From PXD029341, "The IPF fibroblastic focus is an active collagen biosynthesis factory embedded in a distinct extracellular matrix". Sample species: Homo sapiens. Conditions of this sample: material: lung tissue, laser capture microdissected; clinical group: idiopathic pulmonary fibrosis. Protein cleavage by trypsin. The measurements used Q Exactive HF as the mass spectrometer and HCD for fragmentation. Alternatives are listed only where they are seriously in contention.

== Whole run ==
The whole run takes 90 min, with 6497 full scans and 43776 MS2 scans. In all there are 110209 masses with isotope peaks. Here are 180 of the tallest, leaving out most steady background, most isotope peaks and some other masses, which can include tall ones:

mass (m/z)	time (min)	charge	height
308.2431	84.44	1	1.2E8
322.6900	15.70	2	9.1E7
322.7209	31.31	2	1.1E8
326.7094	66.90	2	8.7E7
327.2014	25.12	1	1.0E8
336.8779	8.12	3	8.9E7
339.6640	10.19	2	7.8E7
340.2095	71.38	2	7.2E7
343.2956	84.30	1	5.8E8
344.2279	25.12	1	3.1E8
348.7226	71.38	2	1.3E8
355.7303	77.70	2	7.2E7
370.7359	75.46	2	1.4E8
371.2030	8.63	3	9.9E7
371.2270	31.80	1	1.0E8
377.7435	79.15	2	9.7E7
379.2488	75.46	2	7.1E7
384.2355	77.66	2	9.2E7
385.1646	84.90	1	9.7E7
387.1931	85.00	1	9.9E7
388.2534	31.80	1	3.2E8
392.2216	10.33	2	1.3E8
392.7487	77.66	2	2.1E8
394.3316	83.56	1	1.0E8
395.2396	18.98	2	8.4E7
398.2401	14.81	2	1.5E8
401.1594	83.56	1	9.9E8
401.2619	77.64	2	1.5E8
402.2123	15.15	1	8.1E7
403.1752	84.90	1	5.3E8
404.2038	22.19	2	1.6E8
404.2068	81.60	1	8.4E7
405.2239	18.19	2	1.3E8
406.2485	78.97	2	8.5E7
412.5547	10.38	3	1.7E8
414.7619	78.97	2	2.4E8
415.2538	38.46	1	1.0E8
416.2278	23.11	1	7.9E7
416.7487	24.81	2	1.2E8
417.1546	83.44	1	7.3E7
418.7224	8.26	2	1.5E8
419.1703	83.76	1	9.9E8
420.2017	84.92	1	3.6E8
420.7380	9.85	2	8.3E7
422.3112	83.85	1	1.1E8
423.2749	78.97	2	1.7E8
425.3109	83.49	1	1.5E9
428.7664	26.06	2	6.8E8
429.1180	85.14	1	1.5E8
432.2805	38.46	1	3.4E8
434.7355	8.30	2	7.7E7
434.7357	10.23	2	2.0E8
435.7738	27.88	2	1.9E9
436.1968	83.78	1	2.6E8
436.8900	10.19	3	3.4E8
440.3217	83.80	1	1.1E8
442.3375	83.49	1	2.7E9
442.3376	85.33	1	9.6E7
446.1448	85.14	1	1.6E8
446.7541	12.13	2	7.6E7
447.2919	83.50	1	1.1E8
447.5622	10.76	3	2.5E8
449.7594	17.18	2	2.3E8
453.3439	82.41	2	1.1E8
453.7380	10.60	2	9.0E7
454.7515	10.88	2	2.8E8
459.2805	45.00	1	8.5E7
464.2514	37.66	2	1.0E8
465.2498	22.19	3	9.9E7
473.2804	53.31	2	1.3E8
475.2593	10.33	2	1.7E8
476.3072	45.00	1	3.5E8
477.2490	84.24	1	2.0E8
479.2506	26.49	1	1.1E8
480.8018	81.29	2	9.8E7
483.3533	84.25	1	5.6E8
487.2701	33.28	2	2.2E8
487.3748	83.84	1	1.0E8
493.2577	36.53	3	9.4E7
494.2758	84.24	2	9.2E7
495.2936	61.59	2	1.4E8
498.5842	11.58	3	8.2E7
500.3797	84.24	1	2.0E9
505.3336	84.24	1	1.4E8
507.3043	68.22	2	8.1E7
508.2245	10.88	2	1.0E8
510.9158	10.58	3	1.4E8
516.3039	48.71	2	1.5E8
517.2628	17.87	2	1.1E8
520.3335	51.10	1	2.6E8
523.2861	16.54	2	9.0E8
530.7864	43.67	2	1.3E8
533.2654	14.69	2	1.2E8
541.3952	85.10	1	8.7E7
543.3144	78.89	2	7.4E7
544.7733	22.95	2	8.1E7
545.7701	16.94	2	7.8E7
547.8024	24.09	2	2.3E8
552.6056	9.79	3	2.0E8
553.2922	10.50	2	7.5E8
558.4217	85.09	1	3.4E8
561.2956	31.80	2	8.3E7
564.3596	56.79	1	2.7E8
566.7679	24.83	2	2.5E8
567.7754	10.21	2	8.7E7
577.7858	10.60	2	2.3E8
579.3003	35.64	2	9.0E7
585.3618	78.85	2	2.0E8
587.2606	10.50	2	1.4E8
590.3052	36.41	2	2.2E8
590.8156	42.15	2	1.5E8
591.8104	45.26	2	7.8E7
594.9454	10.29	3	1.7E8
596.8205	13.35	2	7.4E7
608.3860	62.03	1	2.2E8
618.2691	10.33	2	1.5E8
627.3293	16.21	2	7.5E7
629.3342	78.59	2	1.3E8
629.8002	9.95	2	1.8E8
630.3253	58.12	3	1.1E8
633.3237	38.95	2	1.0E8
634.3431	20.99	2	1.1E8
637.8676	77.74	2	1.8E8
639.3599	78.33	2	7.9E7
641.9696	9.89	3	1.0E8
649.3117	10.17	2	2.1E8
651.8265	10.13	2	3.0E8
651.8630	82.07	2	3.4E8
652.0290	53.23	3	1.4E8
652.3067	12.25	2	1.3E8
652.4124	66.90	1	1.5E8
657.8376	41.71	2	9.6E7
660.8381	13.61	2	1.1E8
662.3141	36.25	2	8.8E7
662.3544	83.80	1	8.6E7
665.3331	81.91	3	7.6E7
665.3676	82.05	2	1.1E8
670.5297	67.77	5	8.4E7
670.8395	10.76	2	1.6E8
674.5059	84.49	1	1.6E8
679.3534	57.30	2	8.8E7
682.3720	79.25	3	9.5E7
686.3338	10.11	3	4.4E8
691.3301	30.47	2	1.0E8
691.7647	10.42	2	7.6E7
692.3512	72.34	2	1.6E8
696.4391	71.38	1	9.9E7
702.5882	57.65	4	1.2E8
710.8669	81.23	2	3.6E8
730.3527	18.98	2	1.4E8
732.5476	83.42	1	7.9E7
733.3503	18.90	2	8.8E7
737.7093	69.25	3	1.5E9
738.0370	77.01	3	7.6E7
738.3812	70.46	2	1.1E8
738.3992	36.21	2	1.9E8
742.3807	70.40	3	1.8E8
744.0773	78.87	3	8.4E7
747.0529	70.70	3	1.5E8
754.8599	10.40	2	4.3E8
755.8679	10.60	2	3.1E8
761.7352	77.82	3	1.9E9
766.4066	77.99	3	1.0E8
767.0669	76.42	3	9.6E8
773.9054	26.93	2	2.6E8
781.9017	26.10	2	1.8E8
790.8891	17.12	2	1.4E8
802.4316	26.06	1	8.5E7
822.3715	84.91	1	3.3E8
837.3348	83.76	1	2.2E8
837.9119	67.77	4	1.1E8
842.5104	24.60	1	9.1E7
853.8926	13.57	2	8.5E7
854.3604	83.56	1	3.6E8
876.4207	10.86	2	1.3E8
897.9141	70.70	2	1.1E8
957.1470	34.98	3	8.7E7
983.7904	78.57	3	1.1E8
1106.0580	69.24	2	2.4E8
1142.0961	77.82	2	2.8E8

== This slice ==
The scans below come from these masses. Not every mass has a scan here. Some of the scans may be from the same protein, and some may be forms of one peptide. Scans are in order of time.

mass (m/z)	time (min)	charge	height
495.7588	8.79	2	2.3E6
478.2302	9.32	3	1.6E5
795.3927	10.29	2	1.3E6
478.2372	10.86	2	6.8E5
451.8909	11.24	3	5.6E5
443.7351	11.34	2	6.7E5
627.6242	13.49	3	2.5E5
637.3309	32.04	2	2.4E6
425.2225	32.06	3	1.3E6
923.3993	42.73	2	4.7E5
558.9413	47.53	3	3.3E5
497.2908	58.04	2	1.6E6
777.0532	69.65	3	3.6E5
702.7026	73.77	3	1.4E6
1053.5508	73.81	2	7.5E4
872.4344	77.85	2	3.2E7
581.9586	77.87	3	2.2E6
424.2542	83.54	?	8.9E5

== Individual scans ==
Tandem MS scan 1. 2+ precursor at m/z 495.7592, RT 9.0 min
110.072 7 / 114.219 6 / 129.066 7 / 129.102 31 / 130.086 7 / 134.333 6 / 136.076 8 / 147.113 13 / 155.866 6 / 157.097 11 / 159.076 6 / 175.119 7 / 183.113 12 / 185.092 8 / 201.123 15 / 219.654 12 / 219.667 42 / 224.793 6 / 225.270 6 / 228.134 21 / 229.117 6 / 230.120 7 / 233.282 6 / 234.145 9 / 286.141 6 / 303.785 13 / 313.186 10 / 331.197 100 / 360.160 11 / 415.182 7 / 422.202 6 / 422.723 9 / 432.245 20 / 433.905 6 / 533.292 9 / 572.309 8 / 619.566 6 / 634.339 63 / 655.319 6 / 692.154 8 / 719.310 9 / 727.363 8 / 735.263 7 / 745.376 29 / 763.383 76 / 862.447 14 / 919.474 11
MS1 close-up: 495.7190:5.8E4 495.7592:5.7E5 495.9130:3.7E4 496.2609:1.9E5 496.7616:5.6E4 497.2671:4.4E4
Potential peptides:
#1 AGVETTTPSK - 0.99
Marked peaks:
* 129.066 = b2
* 129.102 = y1-H2O
* 130.086 = y1-NH3
* 147.113 = y1
* 157.097 = internal-GV
* 185.092 = internal-PS
* 201.123 = internal-VE-CO
* 228.134 = b3
* 229.117 = internal-VE
* 234.145 = y2
* 286.141 = internal-GVE
* 313.186 = y3-H2O
* 331.197 = y3
* 422.723 = y8-H2O++
* 432.245 = y4
* 533.292 = y5
* 634.339 = y6
* 745.376 = y7-H2O
* 763.383 = y7
* 862.447 = y8
* 919.474 = y9

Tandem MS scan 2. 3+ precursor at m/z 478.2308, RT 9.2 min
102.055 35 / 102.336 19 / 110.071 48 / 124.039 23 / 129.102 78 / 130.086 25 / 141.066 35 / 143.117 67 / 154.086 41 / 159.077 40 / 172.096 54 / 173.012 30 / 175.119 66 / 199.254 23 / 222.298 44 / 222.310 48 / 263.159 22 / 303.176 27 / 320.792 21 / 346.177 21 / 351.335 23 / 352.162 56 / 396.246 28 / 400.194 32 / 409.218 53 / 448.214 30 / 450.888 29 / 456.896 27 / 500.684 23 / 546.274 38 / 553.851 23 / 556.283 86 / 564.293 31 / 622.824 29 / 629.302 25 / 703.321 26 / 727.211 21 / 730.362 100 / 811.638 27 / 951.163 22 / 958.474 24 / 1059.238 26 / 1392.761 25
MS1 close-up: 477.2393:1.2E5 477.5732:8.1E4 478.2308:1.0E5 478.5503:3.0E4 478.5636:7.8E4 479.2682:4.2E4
Potential peptides:
#1 QRN[Deamidated]GVM[Oxidation]PSHFSR - 0.98
Marked peaks:
* 110.071 = Imm-H
* 175.119 = y1
* 352.162 = b6++
* 400.194 = b3
* 409.218 = y3
* 456.896 = p-CH4SO+++
* 546.274 = y4
* 556.283 = b5
* 703.321 = b6
* 730.362 = y6

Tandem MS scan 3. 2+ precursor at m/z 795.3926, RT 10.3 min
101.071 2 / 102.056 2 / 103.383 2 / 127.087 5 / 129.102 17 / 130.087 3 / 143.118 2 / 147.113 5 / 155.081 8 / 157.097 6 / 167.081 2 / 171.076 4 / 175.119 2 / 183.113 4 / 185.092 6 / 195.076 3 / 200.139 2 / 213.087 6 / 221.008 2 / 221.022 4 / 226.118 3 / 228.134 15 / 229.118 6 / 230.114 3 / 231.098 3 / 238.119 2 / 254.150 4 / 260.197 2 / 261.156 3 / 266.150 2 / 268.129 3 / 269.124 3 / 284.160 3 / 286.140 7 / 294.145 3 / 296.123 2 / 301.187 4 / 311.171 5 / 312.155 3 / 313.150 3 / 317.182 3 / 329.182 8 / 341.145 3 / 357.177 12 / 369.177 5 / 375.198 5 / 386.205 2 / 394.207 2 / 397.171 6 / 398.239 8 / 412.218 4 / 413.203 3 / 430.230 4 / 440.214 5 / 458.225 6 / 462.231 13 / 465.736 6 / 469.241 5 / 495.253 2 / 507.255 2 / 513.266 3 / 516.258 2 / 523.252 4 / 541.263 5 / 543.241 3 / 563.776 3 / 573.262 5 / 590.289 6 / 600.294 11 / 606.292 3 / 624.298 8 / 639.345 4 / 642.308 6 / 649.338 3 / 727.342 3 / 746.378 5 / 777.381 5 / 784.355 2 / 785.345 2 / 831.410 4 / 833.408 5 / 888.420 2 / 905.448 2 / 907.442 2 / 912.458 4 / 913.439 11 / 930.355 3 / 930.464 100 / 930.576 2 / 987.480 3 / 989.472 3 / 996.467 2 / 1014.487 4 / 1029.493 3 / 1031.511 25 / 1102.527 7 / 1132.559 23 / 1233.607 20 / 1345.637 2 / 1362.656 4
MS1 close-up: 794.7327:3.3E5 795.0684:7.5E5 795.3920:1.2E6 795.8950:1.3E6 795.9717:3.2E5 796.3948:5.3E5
Relative to scan 1, the neutral mass is about 599.27 Da heavier. The peaks in common include scan 1's b3 and y1. Shifted by that mass: that scan's y2 to 833.408 (y7 here), y3 to 930.464 (y8 here), y4 to 1031.511 (y9 here), y5 to 1132.559 (y10 here), y6 to 1233.607 (y11 here).
Potential peptides:
#1 AGVETTTPSK[Formyl]QSNNK - 0.90
Marked peaks:
* 101.071 = a2
* 102.056 = Imm-E
* 129.102 = y1-H2O
* 130.087 = y1-NH3
* 147.113 = y1
* 157.097 = internal-GV
* 167.081 = internal-PS-H2O
* 185.092 = internal-PS
* 200.139 = a3
* 213.087 = internal-ET-H2O
* 228.134 = b3
* 229.118 = internal-VE
* 231.098 = internal-ET
* 261.156 = y2
* 268.129 = internal-GVE-H2O
* 286.140 = internal-GVE
* 329.182 = a4
* 357.177 = b4
* 375.198 = y3
* 430.230 = a5
* 440.214 = b5-H2O
* 458.225 = b5
* 462.231 = y4
* 465.736 = y8++
* 469.241 = internal-PSK[Formyl]Q
* 507.255 = y9-H2O++
* 516.258 = y9++
* 541.263 = b6-H2O
* 573.262 = y5-NH3
* 590.289 = y5
* 642.308 = b7-H2O
* 746.378 = y6
* 833.408 = y7
* 912.458 = y8-H2O
* 913.439 = y8-NH3
* 930.464 = y8
* 1014.487 = y9-NH3
* 1031.511 = y9
* 1132.559 = y10
* 1233.607 = y11
* 1362.656 = y12

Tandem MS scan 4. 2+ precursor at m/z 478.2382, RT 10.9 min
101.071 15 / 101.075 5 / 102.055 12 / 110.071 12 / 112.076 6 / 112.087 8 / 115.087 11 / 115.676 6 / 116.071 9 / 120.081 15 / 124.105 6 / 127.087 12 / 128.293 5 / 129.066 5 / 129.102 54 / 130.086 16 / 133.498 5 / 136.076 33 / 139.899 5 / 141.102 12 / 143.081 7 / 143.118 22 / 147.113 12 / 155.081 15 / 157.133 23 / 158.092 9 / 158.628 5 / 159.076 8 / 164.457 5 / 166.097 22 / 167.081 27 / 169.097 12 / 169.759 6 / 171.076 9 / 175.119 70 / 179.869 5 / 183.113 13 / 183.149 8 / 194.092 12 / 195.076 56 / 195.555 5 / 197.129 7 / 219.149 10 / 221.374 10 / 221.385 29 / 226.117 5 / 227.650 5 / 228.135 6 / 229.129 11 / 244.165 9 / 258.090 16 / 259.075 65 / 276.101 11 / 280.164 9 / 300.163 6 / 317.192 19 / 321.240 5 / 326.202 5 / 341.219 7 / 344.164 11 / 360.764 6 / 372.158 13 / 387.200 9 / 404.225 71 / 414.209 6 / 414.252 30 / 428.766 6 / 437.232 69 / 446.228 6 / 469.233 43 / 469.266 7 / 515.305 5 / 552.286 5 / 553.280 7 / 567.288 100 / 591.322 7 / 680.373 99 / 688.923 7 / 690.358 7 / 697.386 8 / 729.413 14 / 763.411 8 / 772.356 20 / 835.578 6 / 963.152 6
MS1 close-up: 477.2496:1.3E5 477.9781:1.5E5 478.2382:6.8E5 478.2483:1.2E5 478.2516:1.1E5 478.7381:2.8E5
Potential peptides:
#1 QM[Oxidation]IYSAAR - 0.99
Marked peaks:
* 101.071 = a1
* 112.087 = Imm-R-NH3
* 115.087 = internal-AA-CO
* 136.076 = Imm-Y
* 143.081 = internal-AA
* 158.092 = y1-NH3
* 159.076 = internal-SA
* 175.119 = y1
* 229.129 = y2-NH3
* 258.090 = b2-H2O
* 259.075 = b2-NH3
* 276.101 = b2
* 300.163 = y3-NH3
* 317.192 = y3
* 372.158 = b3-NH3
* 387.200 = y4-NH3
* 404.225 = y4
* 414.209 = y7++
* 469.233 = p-H2O++
* 567.288 = y5
* 680.373 = y6
* 763.411 = y7-CH4SO

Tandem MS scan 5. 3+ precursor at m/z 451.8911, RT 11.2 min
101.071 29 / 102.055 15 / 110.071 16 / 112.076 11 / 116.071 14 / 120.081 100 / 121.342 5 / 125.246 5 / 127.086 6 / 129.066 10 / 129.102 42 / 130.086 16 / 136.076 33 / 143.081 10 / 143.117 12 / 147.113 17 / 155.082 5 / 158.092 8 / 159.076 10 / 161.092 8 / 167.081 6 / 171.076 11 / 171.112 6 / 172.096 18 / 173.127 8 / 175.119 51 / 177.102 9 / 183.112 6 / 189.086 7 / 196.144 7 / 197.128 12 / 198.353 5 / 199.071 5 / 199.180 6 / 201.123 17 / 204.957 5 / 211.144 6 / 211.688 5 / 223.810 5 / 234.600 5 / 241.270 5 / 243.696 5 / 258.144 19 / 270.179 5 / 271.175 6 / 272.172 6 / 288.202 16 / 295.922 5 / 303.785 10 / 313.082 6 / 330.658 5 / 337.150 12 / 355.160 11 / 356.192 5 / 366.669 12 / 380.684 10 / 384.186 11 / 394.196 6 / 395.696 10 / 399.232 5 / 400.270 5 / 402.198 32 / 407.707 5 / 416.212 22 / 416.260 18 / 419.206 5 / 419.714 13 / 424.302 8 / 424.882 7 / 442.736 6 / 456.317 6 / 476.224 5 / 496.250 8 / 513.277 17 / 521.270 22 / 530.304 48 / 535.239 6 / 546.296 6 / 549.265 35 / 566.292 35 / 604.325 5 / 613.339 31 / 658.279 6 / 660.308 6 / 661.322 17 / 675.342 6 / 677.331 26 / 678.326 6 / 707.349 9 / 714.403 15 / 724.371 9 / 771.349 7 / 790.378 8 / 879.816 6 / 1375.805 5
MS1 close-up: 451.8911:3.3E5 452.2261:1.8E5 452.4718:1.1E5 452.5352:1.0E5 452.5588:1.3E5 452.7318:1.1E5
Potential peptides: not identified

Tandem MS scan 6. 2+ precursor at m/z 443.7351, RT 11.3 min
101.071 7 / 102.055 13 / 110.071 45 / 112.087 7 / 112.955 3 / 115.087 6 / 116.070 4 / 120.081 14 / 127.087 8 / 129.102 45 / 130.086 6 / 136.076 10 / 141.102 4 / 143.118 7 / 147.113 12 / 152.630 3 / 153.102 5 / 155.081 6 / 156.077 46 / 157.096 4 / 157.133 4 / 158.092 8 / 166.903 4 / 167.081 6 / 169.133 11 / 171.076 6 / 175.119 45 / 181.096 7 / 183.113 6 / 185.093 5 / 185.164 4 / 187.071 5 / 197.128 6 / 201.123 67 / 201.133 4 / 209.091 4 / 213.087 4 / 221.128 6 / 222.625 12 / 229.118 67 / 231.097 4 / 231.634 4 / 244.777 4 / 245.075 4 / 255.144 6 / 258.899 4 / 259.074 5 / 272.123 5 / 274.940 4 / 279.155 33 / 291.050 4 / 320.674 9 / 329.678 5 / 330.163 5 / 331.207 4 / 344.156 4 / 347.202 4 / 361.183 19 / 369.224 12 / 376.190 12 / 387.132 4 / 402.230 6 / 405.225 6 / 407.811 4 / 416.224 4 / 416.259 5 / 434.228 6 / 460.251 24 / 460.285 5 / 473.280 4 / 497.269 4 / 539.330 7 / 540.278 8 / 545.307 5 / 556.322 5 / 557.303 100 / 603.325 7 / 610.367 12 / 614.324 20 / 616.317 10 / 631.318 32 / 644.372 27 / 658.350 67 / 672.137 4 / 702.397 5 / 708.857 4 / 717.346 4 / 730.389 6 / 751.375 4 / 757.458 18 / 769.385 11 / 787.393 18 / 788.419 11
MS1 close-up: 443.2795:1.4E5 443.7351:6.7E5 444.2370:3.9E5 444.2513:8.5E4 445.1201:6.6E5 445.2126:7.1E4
Potential peptides:
#1 VETPVGER - 0.99
Marked peaks:
* 102.055 = Imm-E
* 112.087 = Imm-R-NH3
* 129.102 = internal-VG-CO
* 157.096 = internal-VG
* 158.092 = y1-NH3
* 169.133 = internal-PV-CO
* 175.119 = y1
* 187.071 = internal-GE
* 197.128 = internal-PV
* 201.123 = a2
* 213.087 = internal-ET-H2O
* 229.118 = b2
* 231.097 = internal-ET
* 279.155 = y5++
* 320.674 = y6-H2O++
* 329.678 = y6++
* 330.163 = b3
* 344.156 = y3-NH3
* 361.183 = y3
* 460.251 = y4
* 540.278 = y5-NH3
* 557.303 = y5
* 658.350 = y6
* 769.385 = y7-H2O
* 787.393 = y7

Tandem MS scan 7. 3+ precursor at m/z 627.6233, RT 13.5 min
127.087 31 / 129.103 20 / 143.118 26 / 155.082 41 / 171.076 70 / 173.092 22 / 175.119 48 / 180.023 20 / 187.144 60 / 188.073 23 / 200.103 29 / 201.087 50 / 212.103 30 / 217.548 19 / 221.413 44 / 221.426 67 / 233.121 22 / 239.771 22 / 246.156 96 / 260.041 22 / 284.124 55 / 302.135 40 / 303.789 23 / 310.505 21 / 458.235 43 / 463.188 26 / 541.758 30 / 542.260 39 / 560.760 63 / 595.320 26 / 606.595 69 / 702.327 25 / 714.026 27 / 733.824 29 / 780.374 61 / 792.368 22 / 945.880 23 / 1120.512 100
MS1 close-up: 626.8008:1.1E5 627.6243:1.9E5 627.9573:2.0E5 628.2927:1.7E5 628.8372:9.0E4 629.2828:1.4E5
Potential peptides:
#1 AETLAGAM[Oxidation]PNEAGGHPDAR - 0.90
Marked peaks:
* 173.092 = a2
* 175.119 = y1
* 200.103 = internal-AGA
* 201.087 = b2
* 212.103 = internal-PN
* 246.156 = y2
* 284.124 = b3-H2O
* 302.135 = b3
* 458.235 = y4
* 560.760 = y11++
* 733.824 = y15++
* 780.374 = y8
* 1120.512 = y11

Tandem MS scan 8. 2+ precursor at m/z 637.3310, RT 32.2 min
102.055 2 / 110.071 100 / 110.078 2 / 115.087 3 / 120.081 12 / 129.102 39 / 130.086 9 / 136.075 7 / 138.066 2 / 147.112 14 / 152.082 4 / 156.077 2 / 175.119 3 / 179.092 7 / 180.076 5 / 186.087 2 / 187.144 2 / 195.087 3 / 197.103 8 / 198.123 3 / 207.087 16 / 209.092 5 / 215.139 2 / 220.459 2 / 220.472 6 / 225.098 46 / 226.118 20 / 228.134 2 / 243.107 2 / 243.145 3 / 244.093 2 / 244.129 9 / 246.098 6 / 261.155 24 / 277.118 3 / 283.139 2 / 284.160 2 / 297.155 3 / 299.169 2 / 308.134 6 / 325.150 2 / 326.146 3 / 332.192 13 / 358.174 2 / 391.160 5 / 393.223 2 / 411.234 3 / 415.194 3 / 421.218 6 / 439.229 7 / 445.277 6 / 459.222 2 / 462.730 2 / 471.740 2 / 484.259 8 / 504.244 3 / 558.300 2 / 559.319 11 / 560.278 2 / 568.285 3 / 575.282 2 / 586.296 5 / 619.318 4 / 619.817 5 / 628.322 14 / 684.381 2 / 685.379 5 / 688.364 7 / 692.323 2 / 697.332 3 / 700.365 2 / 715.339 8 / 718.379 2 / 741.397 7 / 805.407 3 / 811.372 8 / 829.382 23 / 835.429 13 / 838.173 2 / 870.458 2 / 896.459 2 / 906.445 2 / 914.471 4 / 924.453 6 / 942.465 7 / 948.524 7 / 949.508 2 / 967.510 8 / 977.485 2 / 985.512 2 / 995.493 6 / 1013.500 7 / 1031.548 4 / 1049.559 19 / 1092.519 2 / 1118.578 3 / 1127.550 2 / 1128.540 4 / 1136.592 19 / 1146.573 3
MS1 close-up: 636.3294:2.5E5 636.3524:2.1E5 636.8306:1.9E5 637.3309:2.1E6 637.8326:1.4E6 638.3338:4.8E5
Potential peptides:
#1 HSTIFENLANK - 0.99
Marked peaks:
* 102.055 = Imm-E
* 110.071 = Imm-H
* 120.081 = Imm-F
* 129.102 = y1-H2O
* 130.086 = y1-NH3
* 147.112 = y1
* 186.087 = internal-AN
* 187.144 = internal-TI-CO
* 197.103 = a2
* 207.087 = b2-H2O
* 215.139 = internal-TI
* 225.098 = b2
* 228.134 = internal-NL
* 243.145 = y2-H2O
* 244.093 = internal-EN
* 244.129 = y2-NH3
* 261.155 = y2
* 277.118 = internal-FE
* 299.169 = internal-NLA
* 308.134 = b3-H2O
* 326.146 = b3
* 332.192 = y3
* 358.174 = b6++
* 391.160 = internal-FEN
* 411.234 = a4
* 415.194 = b7++
* 421.218 = b4-H2O
* 439.229 = b4
* 445.277 = y4
* 462.730 = b8-H2O++
* 471.740 = b8++
* 504.244 = internal-IFEN
* 558.300 = a5
* 559.319 = y5
* 568.285 = b5-H2O
* 586.296 = b5
* 628.322 = p-H2O++
* 688.364 = y6
* 697.332 = b6-H2O
* 715.339 = b6
* 811.372 = b7-H2O
* 829.382 = b7
* 835.429 = y7
* 914.471 = a8
* 924.453 = b8-H2O
* 942.465 = b8
* 985.512 = a9
* 995.493 = b9-H2O
* 1013.500 = b9
* 1031.548 = y9-H2O
* 1049.559 = y9
* 1118.578 = y10-H2O
* 1127.550 = b10
* 1136.592 = y10

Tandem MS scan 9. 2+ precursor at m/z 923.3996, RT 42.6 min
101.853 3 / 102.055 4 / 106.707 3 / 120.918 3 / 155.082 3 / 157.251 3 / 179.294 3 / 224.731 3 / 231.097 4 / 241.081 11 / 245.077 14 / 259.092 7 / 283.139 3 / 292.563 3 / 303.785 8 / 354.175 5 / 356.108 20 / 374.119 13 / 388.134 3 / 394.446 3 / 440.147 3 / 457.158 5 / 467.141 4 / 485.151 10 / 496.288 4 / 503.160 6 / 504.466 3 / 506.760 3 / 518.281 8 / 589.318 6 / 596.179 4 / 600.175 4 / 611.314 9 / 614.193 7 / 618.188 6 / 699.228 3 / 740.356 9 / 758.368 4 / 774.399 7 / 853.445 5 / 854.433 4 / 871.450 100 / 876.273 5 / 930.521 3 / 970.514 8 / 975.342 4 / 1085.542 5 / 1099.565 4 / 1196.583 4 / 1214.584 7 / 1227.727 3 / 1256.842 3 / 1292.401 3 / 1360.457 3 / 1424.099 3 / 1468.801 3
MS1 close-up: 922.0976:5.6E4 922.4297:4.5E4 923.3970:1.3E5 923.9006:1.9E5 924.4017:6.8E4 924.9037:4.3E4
Potential peptides:
#1 EEDEEEDVPGQAK[Methyl]DEL - 0.65
#2 EEDEEEDVPGQAKDE[Methyl]L - 0.10
#3 EEDEEEDVPGQAKD[Methyl]EL - 0.10
Too few site-determining ions to place the modification firmly.
Marked peaks (first sequence):
* 102.055 = a1
* 155.082 = internal-PG
* 231.097 = a2
* 241.081 = b2-H2O
* 245.077 = internal-ED
* 259.092 = b2
* 283.139 = internal-PGQ
* 354.175 = internal-PGQA
* 356.108 = b3-H2O
* 374.119 = b3
* 388.134 = internal-EEE
* 485.151 = b4-H2O
* 496.288 = internal-PGQAK[Methyl]
* 503.160 = b4
* 518.281 = y4
* 589.318 = y5
* 611.314 = internal-PGQAK[Methyl]D
* 614.193 = b5-H2O
* 774.399 = y7
* 853.445 = y8-H2O
* 871.450 = y8
* 876.273 = b7
* 970.514 = y9
* 975.342 = b8
* 1085.542 = y10
* 1196.583 = y11-H2O
* 1214.584 = y11

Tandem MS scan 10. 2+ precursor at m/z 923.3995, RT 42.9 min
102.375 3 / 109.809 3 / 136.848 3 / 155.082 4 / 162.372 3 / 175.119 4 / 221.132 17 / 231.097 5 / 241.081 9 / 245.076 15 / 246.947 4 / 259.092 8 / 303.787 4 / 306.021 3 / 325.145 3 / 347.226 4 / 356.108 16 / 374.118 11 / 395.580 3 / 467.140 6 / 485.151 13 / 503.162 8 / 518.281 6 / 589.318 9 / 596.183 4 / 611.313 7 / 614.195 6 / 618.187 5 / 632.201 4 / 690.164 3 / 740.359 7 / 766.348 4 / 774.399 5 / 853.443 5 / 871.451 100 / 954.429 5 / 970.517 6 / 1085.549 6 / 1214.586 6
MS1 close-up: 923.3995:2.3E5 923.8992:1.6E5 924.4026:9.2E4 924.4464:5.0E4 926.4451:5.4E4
Potential peptides:
#1 EEDEEEDVPGQAK[Methyl]DEL - 0.65
#2 EEDEEEDVPGQAKDE[Methyl]L - 0.10
#3 EEDEEEDVPGQAKD[Methyl]EL - 0.10
Too few site-determining ions to place the modification firmly.
Marked peaks (first sequence):
* 155.082 = internal-PG
* 231.097 = a2
* 241.081 = b2-H2O
* 245.076 = internal-ED
* 259.092 = b2
* 356.108 = b3-H2O
* 374.118 = b3
* 485.151 = b4-H2O
* 503.162 = b4
* 518.281 = y4
* 589.318 = y5
* 611.313 = internal-PGQAK[Methyl]D
* 614.195 = b5-H2O
* 632.201 = b5
* 774.399 = y7
* 853.443 = y8-H2O
* 871.451 = y8
* 970.517 = y9
* 1085.549 = y10
* 1214.586 = y11

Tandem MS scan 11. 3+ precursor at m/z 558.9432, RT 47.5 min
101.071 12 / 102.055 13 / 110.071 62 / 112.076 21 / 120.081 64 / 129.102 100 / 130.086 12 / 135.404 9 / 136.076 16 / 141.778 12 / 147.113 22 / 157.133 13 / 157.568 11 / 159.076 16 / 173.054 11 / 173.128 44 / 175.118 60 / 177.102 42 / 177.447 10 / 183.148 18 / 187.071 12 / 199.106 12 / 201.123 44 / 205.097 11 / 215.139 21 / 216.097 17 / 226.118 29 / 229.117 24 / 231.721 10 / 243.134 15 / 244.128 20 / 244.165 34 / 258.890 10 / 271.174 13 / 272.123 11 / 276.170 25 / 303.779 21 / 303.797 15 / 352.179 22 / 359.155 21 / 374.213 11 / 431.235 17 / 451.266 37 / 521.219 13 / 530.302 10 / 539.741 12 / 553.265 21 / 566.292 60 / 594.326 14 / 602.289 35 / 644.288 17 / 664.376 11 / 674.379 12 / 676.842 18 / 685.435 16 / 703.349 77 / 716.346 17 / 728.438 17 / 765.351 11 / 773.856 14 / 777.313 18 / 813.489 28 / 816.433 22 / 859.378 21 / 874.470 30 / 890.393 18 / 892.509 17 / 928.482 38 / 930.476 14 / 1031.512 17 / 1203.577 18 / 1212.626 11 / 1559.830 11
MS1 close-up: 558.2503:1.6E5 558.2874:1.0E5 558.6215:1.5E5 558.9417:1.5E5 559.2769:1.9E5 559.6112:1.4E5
Potential peptides:
#1 KDDLGDTNLHDYLR - 0.99
Marked peaks:
* 110.071 = Imm-H
* 136.076 = Imm-Y
* 175.118 = y1
* 226.118 = b2-H2O
* 244.128 = b2
* 271.174 = y2-NH3
* 352.179 = y5++
* 359.155 = b3
* 451.266 = y3
* 553.265 = p-NH3+++
* 566.292 = y4
* 602.289 = y10++
* 644.288 = b6
* 703.349 = y5
* 716.346 = y12++
* 765.351 = y13-NH3++
* 773.856 = y13++
* 816.433 = y6
* 859.378 = b8
* 930.476 = y7
* 1031.512 = y8
* 1203.577 = y10

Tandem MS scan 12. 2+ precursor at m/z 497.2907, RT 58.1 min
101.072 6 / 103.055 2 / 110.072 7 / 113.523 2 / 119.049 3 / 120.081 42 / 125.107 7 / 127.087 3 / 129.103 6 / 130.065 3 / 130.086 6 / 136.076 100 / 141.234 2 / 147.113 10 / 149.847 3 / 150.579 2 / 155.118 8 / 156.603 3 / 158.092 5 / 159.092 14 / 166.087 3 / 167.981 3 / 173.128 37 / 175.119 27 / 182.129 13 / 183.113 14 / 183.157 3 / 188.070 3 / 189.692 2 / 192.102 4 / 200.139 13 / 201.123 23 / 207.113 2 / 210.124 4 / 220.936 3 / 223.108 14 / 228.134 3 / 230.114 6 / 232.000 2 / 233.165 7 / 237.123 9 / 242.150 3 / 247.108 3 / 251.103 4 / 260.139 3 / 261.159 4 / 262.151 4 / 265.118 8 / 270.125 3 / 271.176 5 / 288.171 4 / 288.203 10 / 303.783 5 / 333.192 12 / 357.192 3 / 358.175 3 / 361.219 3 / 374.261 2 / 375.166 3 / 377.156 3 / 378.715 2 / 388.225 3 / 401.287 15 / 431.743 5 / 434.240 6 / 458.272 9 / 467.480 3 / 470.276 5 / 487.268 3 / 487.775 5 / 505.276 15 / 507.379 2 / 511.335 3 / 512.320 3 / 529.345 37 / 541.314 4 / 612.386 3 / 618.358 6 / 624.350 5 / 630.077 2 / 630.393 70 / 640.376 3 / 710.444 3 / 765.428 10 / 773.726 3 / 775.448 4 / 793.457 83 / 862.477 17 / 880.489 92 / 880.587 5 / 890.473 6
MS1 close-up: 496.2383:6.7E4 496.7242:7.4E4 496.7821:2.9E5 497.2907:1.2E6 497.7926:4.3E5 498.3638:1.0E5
Potential peptides:
#1 LSYTQLLR - 0.99
Marked peaks:
* 101.072 = Imm-Q
* 136.076 = Imm-Y
* 158.092 = y1-NH3
* 173.128 = a2
* 175.119 = y1
* 183.113 = b2-H2O
* 201.123 = b2
* 223.108 = internal-SY-CO
* 230.114 = internal-TQ
* 237.123 = internal-YT-CO
* 242.150 = internal-QL
* 247.108 = internal-YT-H2O
* 251.103 = internal-SY
* 265.118 = internal-YT
* 271.176 = y2-NH3
* 288.203 = y2
* 388.225 = y6-H2O++
* 401.287 = y3
* 431.743 = y7-H2O++
* 511.335 = y4-H2O
* 512.320 = y4-NH3
* 529.345 = y4
* 612.386 = y5-H2O
* 630.393 = y5
* 775.448 = y6-H2O
* 793.457 = y6
* 862.477 = y7-H2O
* 880.489 = y7

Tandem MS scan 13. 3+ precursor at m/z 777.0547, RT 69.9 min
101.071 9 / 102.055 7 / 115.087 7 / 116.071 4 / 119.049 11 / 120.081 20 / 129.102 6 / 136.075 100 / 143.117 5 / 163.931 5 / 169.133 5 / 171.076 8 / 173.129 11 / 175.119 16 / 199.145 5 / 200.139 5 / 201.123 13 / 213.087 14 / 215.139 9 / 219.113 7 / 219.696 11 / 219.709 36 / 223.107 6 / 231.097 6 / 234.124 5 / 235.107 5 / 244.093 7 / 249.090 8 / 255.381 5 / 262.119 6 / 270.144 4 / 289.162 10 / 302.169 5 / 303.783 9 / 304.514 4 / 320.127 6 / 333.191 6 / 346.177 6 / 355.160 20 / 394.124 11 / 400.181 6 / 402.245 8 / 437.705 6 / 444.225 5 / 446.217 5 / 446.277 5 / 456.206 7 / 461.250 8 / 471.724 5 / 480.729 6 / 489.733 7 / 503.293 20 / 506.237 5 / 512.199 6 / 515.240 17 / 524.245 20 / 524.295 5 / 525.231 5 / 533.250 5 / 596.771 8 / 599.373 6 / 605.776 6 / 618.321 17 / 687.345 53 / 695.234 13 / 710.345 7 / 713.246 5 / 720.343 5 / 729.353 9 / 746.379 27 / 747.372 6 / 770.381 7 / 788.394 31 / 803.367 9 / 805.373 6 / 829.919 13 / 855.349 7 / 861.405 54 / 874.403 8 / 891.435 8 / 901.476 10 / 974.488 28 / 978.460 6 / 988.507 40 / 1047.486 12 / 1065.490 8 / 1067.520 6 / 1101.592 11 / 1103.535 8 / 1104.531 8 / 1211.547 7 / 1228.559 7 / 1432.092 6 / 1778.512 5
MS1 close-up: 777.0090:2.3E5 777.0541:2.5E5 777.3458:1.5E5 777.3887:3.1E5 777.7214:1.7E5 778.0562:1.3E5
Potential peptides:
#1 QSNNK[Methyl]YAASSYLSLTPEQWK - 0.55
Marked peaks:
* 101.071 = a1
* 102.055 = Imm-E
* 129.102 = y1-H2O
* 136.075 = Imm-Y
* 173.129 = internal-LS-CO
* 201.123 = internal-LS
* 215.139 = internal-LT
* 235.107 = internal-YA
* 302.169 = internal-SLT
* 333.191 = y2
* 355.160 = internal-PEQ
* 437.705 = b8-NH3++
* 444.225 = y3-NH3
* 446.217 = b8++
* 456.206 = internal-TPEQ
* 461.250 = y3
* 480.729 = b9-H2O++
* 489.733 = b9++
* 524.245 = b10-H2O++
* 533.250 = b10++
* 605.776 = b11-H2O++
* 687.345 = y5
* 746.379 = y13-H2O++
* 770.381 = y6-H2O
* 788.394 = y6
* 803.367 = b7-NH3
* 874.403 = b8-NH3
* 891.435 = b8
* 901.476 = y7
* 978.460 = b9
* 988.507 = y8
* 1047.486 = b10-H2O
* 1065.490 = b10
* 1101.592 = y9
* 1228.559 = b11

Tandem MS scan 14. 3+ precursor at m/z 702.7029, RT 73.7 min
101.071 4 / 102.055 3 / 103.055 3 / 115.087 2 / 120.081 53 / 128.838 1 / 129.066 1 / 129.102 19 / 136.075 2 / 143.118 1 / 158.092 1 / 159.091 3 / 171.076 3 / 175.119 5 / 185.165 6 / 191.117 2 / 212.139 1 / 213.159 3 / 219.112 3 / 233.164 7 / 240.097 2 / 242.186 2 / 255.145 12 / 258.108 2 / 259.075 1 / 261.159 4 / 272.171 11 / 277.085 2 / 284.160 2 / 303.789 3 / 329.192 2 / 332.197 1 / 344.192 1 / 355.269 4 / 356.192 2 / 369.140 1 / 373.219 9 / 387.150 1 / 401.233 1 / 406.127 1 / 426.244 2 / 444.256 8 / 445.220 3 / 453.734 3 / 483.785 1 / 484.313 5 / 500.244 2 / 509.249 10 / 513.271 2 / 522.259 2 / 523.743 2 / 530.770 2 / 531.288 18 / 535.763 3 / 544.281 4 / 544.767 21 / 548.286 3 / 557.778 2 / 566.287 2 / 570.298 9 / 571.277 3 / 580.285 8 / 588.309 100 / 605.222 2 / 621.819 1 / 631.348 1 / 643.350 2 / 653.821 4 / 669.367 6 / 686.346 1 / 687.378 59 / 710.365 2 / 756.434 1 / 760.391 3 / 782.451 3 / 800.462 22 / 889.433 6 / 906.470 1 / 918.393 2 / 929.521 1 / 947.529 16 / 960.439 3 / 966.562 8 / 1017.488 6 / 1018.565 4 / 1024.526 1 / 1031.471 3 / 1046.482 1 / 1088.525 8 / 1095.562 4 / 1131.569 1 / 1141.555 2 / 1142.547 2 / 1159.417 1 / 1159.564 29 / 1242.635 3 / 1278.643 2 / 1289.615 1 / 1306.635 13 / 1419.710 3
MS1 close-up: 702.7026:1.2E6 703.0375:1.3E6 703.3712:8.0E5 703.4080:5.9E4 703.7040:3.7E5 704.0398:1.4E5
Potential peptides:
#1 KLLEM[Oxidation]EEQAAFLVGSATPR - 0.99
Marked peaks:
* 101.071 = Imm-Q
* 102.055 = Imm-E
* 120.081 = Imm-F
* 158.092 = y1-NH3
* 175.119 = y1
* 185.165 = internal-LV-CO
* 191.117 = internal-AF-CO
* 213.159 = internal-LV
* 219.112 = internal-AF
* 233.164 = internal-FL-CO
* 240.097 = internal-EQ-H2O
* 242.186 = b2
* 255.145 = y2-NH3
* 258.108 = internal-EQ
* 259.075 = internal-EM[Oxidation]-H2O
* 261.159 = internal-FL
* 272.171 = y2
* 277.085 = internal-EM[Oxidation]
* 332.197 = internal-AFL
* 344.192 = y7++
* 355.269 = b3
* 356.192 = y3-NH3
* 369.140 = internal-EEQ-H2O
* 373.219 = y3
* 387.150 = internal-EEQ
* 406.127 = internal-EM[Oxidation]E
* 426.244 = y4-H2O
* 444.256 = y4
* 445.220 = b7++
* 484.313 = b4
* 500.244 = b8-H2O++
* 509.249 = b8++
* 531.288 = y5
* 535.763 = b9-H2O++
* 544.767 = b9++
* 570.298 = y6-H2O
* 571.277 = y6-NH3
* 580.285 = b10++
* 588.309 = y6
* 631.348 = b5
* 653.821 = b11++
* 669.367 = y7-H2O
* 687.378 = y7
* 710.365 = b12++
* 760.391 = b6
* 782.451 = y8-H2O
* 800.462 = y8
* 889.433 = b7
* 929.521 = y9-H2O
* 947.529 = y9
* 1017.488 = b8
* 1018.565 = y10
* 1024.526 = b9-CH4SO
* 1088.525 = b9
* 1095.562 = b10-CH4SO
* 1131.569 = a10
* 1141.555 = b10-H2O
* 1142.547 = b10-NH3
* 1159.564 = b10
* 1242.635 = b11-CH4SO
* 1278.643 = a11
* 1289.615 = b11-NH3
* 1306.635 = b11
* 1419.710 = b12

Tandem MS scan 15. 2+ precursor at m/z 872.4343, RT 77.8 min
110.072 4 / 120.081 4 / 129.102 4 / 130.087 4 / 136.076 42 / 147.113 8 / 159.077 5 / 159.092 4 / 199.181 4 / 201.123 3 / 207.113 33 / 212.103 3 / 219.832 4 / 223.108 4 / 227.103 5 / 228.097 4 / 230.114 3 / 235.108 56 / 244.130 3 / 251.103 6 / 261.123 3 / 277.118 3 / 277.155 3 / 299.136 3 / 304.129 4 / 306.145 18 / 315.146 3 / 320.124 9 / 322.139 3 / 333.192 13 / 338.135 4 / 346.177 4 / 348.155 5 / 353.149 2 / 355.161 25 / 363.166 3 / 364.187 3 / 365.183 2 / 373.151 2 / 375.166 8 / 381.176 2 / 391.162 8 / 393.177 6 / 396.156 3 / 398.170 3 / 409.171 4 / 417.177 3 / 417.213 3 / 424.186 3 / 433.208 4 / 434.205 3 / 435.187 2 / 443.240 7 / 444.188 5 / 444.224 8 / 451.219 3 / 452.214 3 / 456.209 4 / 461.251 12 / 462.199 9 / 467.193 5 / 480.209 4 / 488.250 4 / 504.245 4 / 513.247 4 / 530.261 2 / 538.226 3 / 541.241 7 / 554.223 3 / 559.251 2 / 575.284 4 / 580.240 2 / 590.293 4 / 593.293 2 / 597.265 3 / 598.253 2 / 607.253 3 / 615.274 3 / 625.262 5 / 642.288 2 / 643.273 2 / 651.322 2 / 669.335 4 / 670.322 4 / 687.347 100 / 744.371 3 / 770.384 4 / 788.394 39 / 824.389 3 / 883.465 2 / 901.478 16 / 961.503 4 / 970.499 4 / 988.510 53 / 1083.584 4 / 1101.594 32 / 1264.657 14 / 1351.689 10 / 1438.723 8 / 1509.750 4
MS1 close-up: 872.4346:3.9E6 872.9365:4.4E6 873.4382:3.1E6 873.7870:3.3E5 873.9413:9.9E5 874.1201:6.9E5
Potential peptides:
#1 YAASSYLSLTPEQWK - 0.99
Marked peaks:
* 129.102 = y1-H2O
* 130.087 = y1-NH3
* 136.076 = Imm-Y
* 147.113 = y1
* 159.077 = internal-AS
* 159.092 = Imm-W
* 201.123 = internal-LS
* 207.113 = a2
* 212.103 = internal-AAS-H2O
* 223.108 = internal-SY-CO
* 227.103 = internal-PE
* 230.114 = internal-AAS
* 235.108 = b2
* 251.103 = internal-SY
* 277.155 = internal-YL
* 306.145 = b3
* 315.146 = internal-QW
* 320.124 = internal-SSY-H2O
* 333.192 = y2
* 338.135 = internal-SSY
* 346.177 = internal-SYL-H2O
* 355.161 = internal-PEQ
* 364.187 = internal-SYL
* 365.183 = a4
* 375.166 = b4-H2O
* 393.177 = b4
* 409.171 = internal-ASSY
* 443.240 = y3-H2O
* 444.188 = internal-EQW
* 444.224 = y3-NH3
* 451.219 = internal-SSYL
* 452.214 = a5
* 456.209 = internal-TPEQ
* 461.251 = y3
* 462.199 = b5-H2O
* 480.209 = b5
* 541.241 = internal-PEQW
* 590.293 = y4
* 615.274 = a6
* 625.262 = b6-H2O
* 643.273 = b6
* 669.335 = y5-H2O
* 670.322 = y5-NH3
* 687.347 = y5
* 770.384 = y6-H2O
* 788.394 = y6
* 883.465 = y7-H2O
* 901.478 = y7
* 970.499 = y8-H2O
* 988.510 = y8
* 1083.584 = y9-H2O
* 1101.594 = y9
* 1264.657 = y10
* 1351.689 = y11
* 1438.723 = y12
* 1509.750 = y13

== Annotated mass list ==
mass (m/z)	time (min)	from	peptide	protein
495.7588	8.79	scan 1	AGVETTTPSK	IGLC2 (or a close relative)
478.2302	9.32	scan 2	QRN[Deamidated]GVM[Oxidation]PSHFSR	RPS19
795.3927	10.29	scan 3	AGVETTTPSK[Formyl]QSNNK	IGLC2 (or a close relative)
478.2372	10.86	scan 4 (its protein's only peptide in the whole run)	QM[Oxidation]IYSAAR	PRRC1 (rests on one peptide)
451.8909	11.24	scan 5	unassigned	-
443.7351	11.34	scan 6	VETPVGER	PLEKHO2
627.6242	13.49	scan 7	AETLAGAM[Oxidation]PNEAGGHPDAR	FHOD1
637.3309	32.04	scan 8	HSTIFENLANK	TF
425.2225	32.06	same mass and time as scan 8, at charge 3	HSTIFENLANK	TF
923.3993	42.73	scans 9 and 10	EEDEEEDVPGQAK[Methyl]DEL (site uncertain)	CALR
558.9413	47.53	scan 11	KDDLGDTNLHDYLR	GIMAP4
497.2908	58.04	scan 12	LSYTQLLR	PLEC
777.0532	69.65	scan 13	QSNNK[Methyl]YAASSYLSLTPEQWK (uncertain)	IGLC2 (or a close relative), if the peptide is right
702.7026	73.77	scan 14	KLLEM[Oxidation]EEQAAFLVGSATPR	AOC3
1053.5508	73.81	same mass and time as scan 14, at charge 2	KLLEM[Oxidation]EEQAAFLVGSATPR	AOC3
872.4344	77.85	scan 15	YAASSYLSLTPEQWK	IGLC2 (or a close relative)
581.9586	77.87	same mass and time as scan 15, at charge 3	YAASSYLSLTPEQWK	IGLC2 (or a close relative)
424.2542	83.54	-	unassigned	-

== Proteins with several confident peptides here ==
- Scans 1, 3 and 15: 3 peptides of Immunoglobulin lambda constant 2 (IGLC2, P0DOY2). These scans cover residues 51-80 of its 106 residues. Each could also come from a close relative. Scan 13 may belong here too.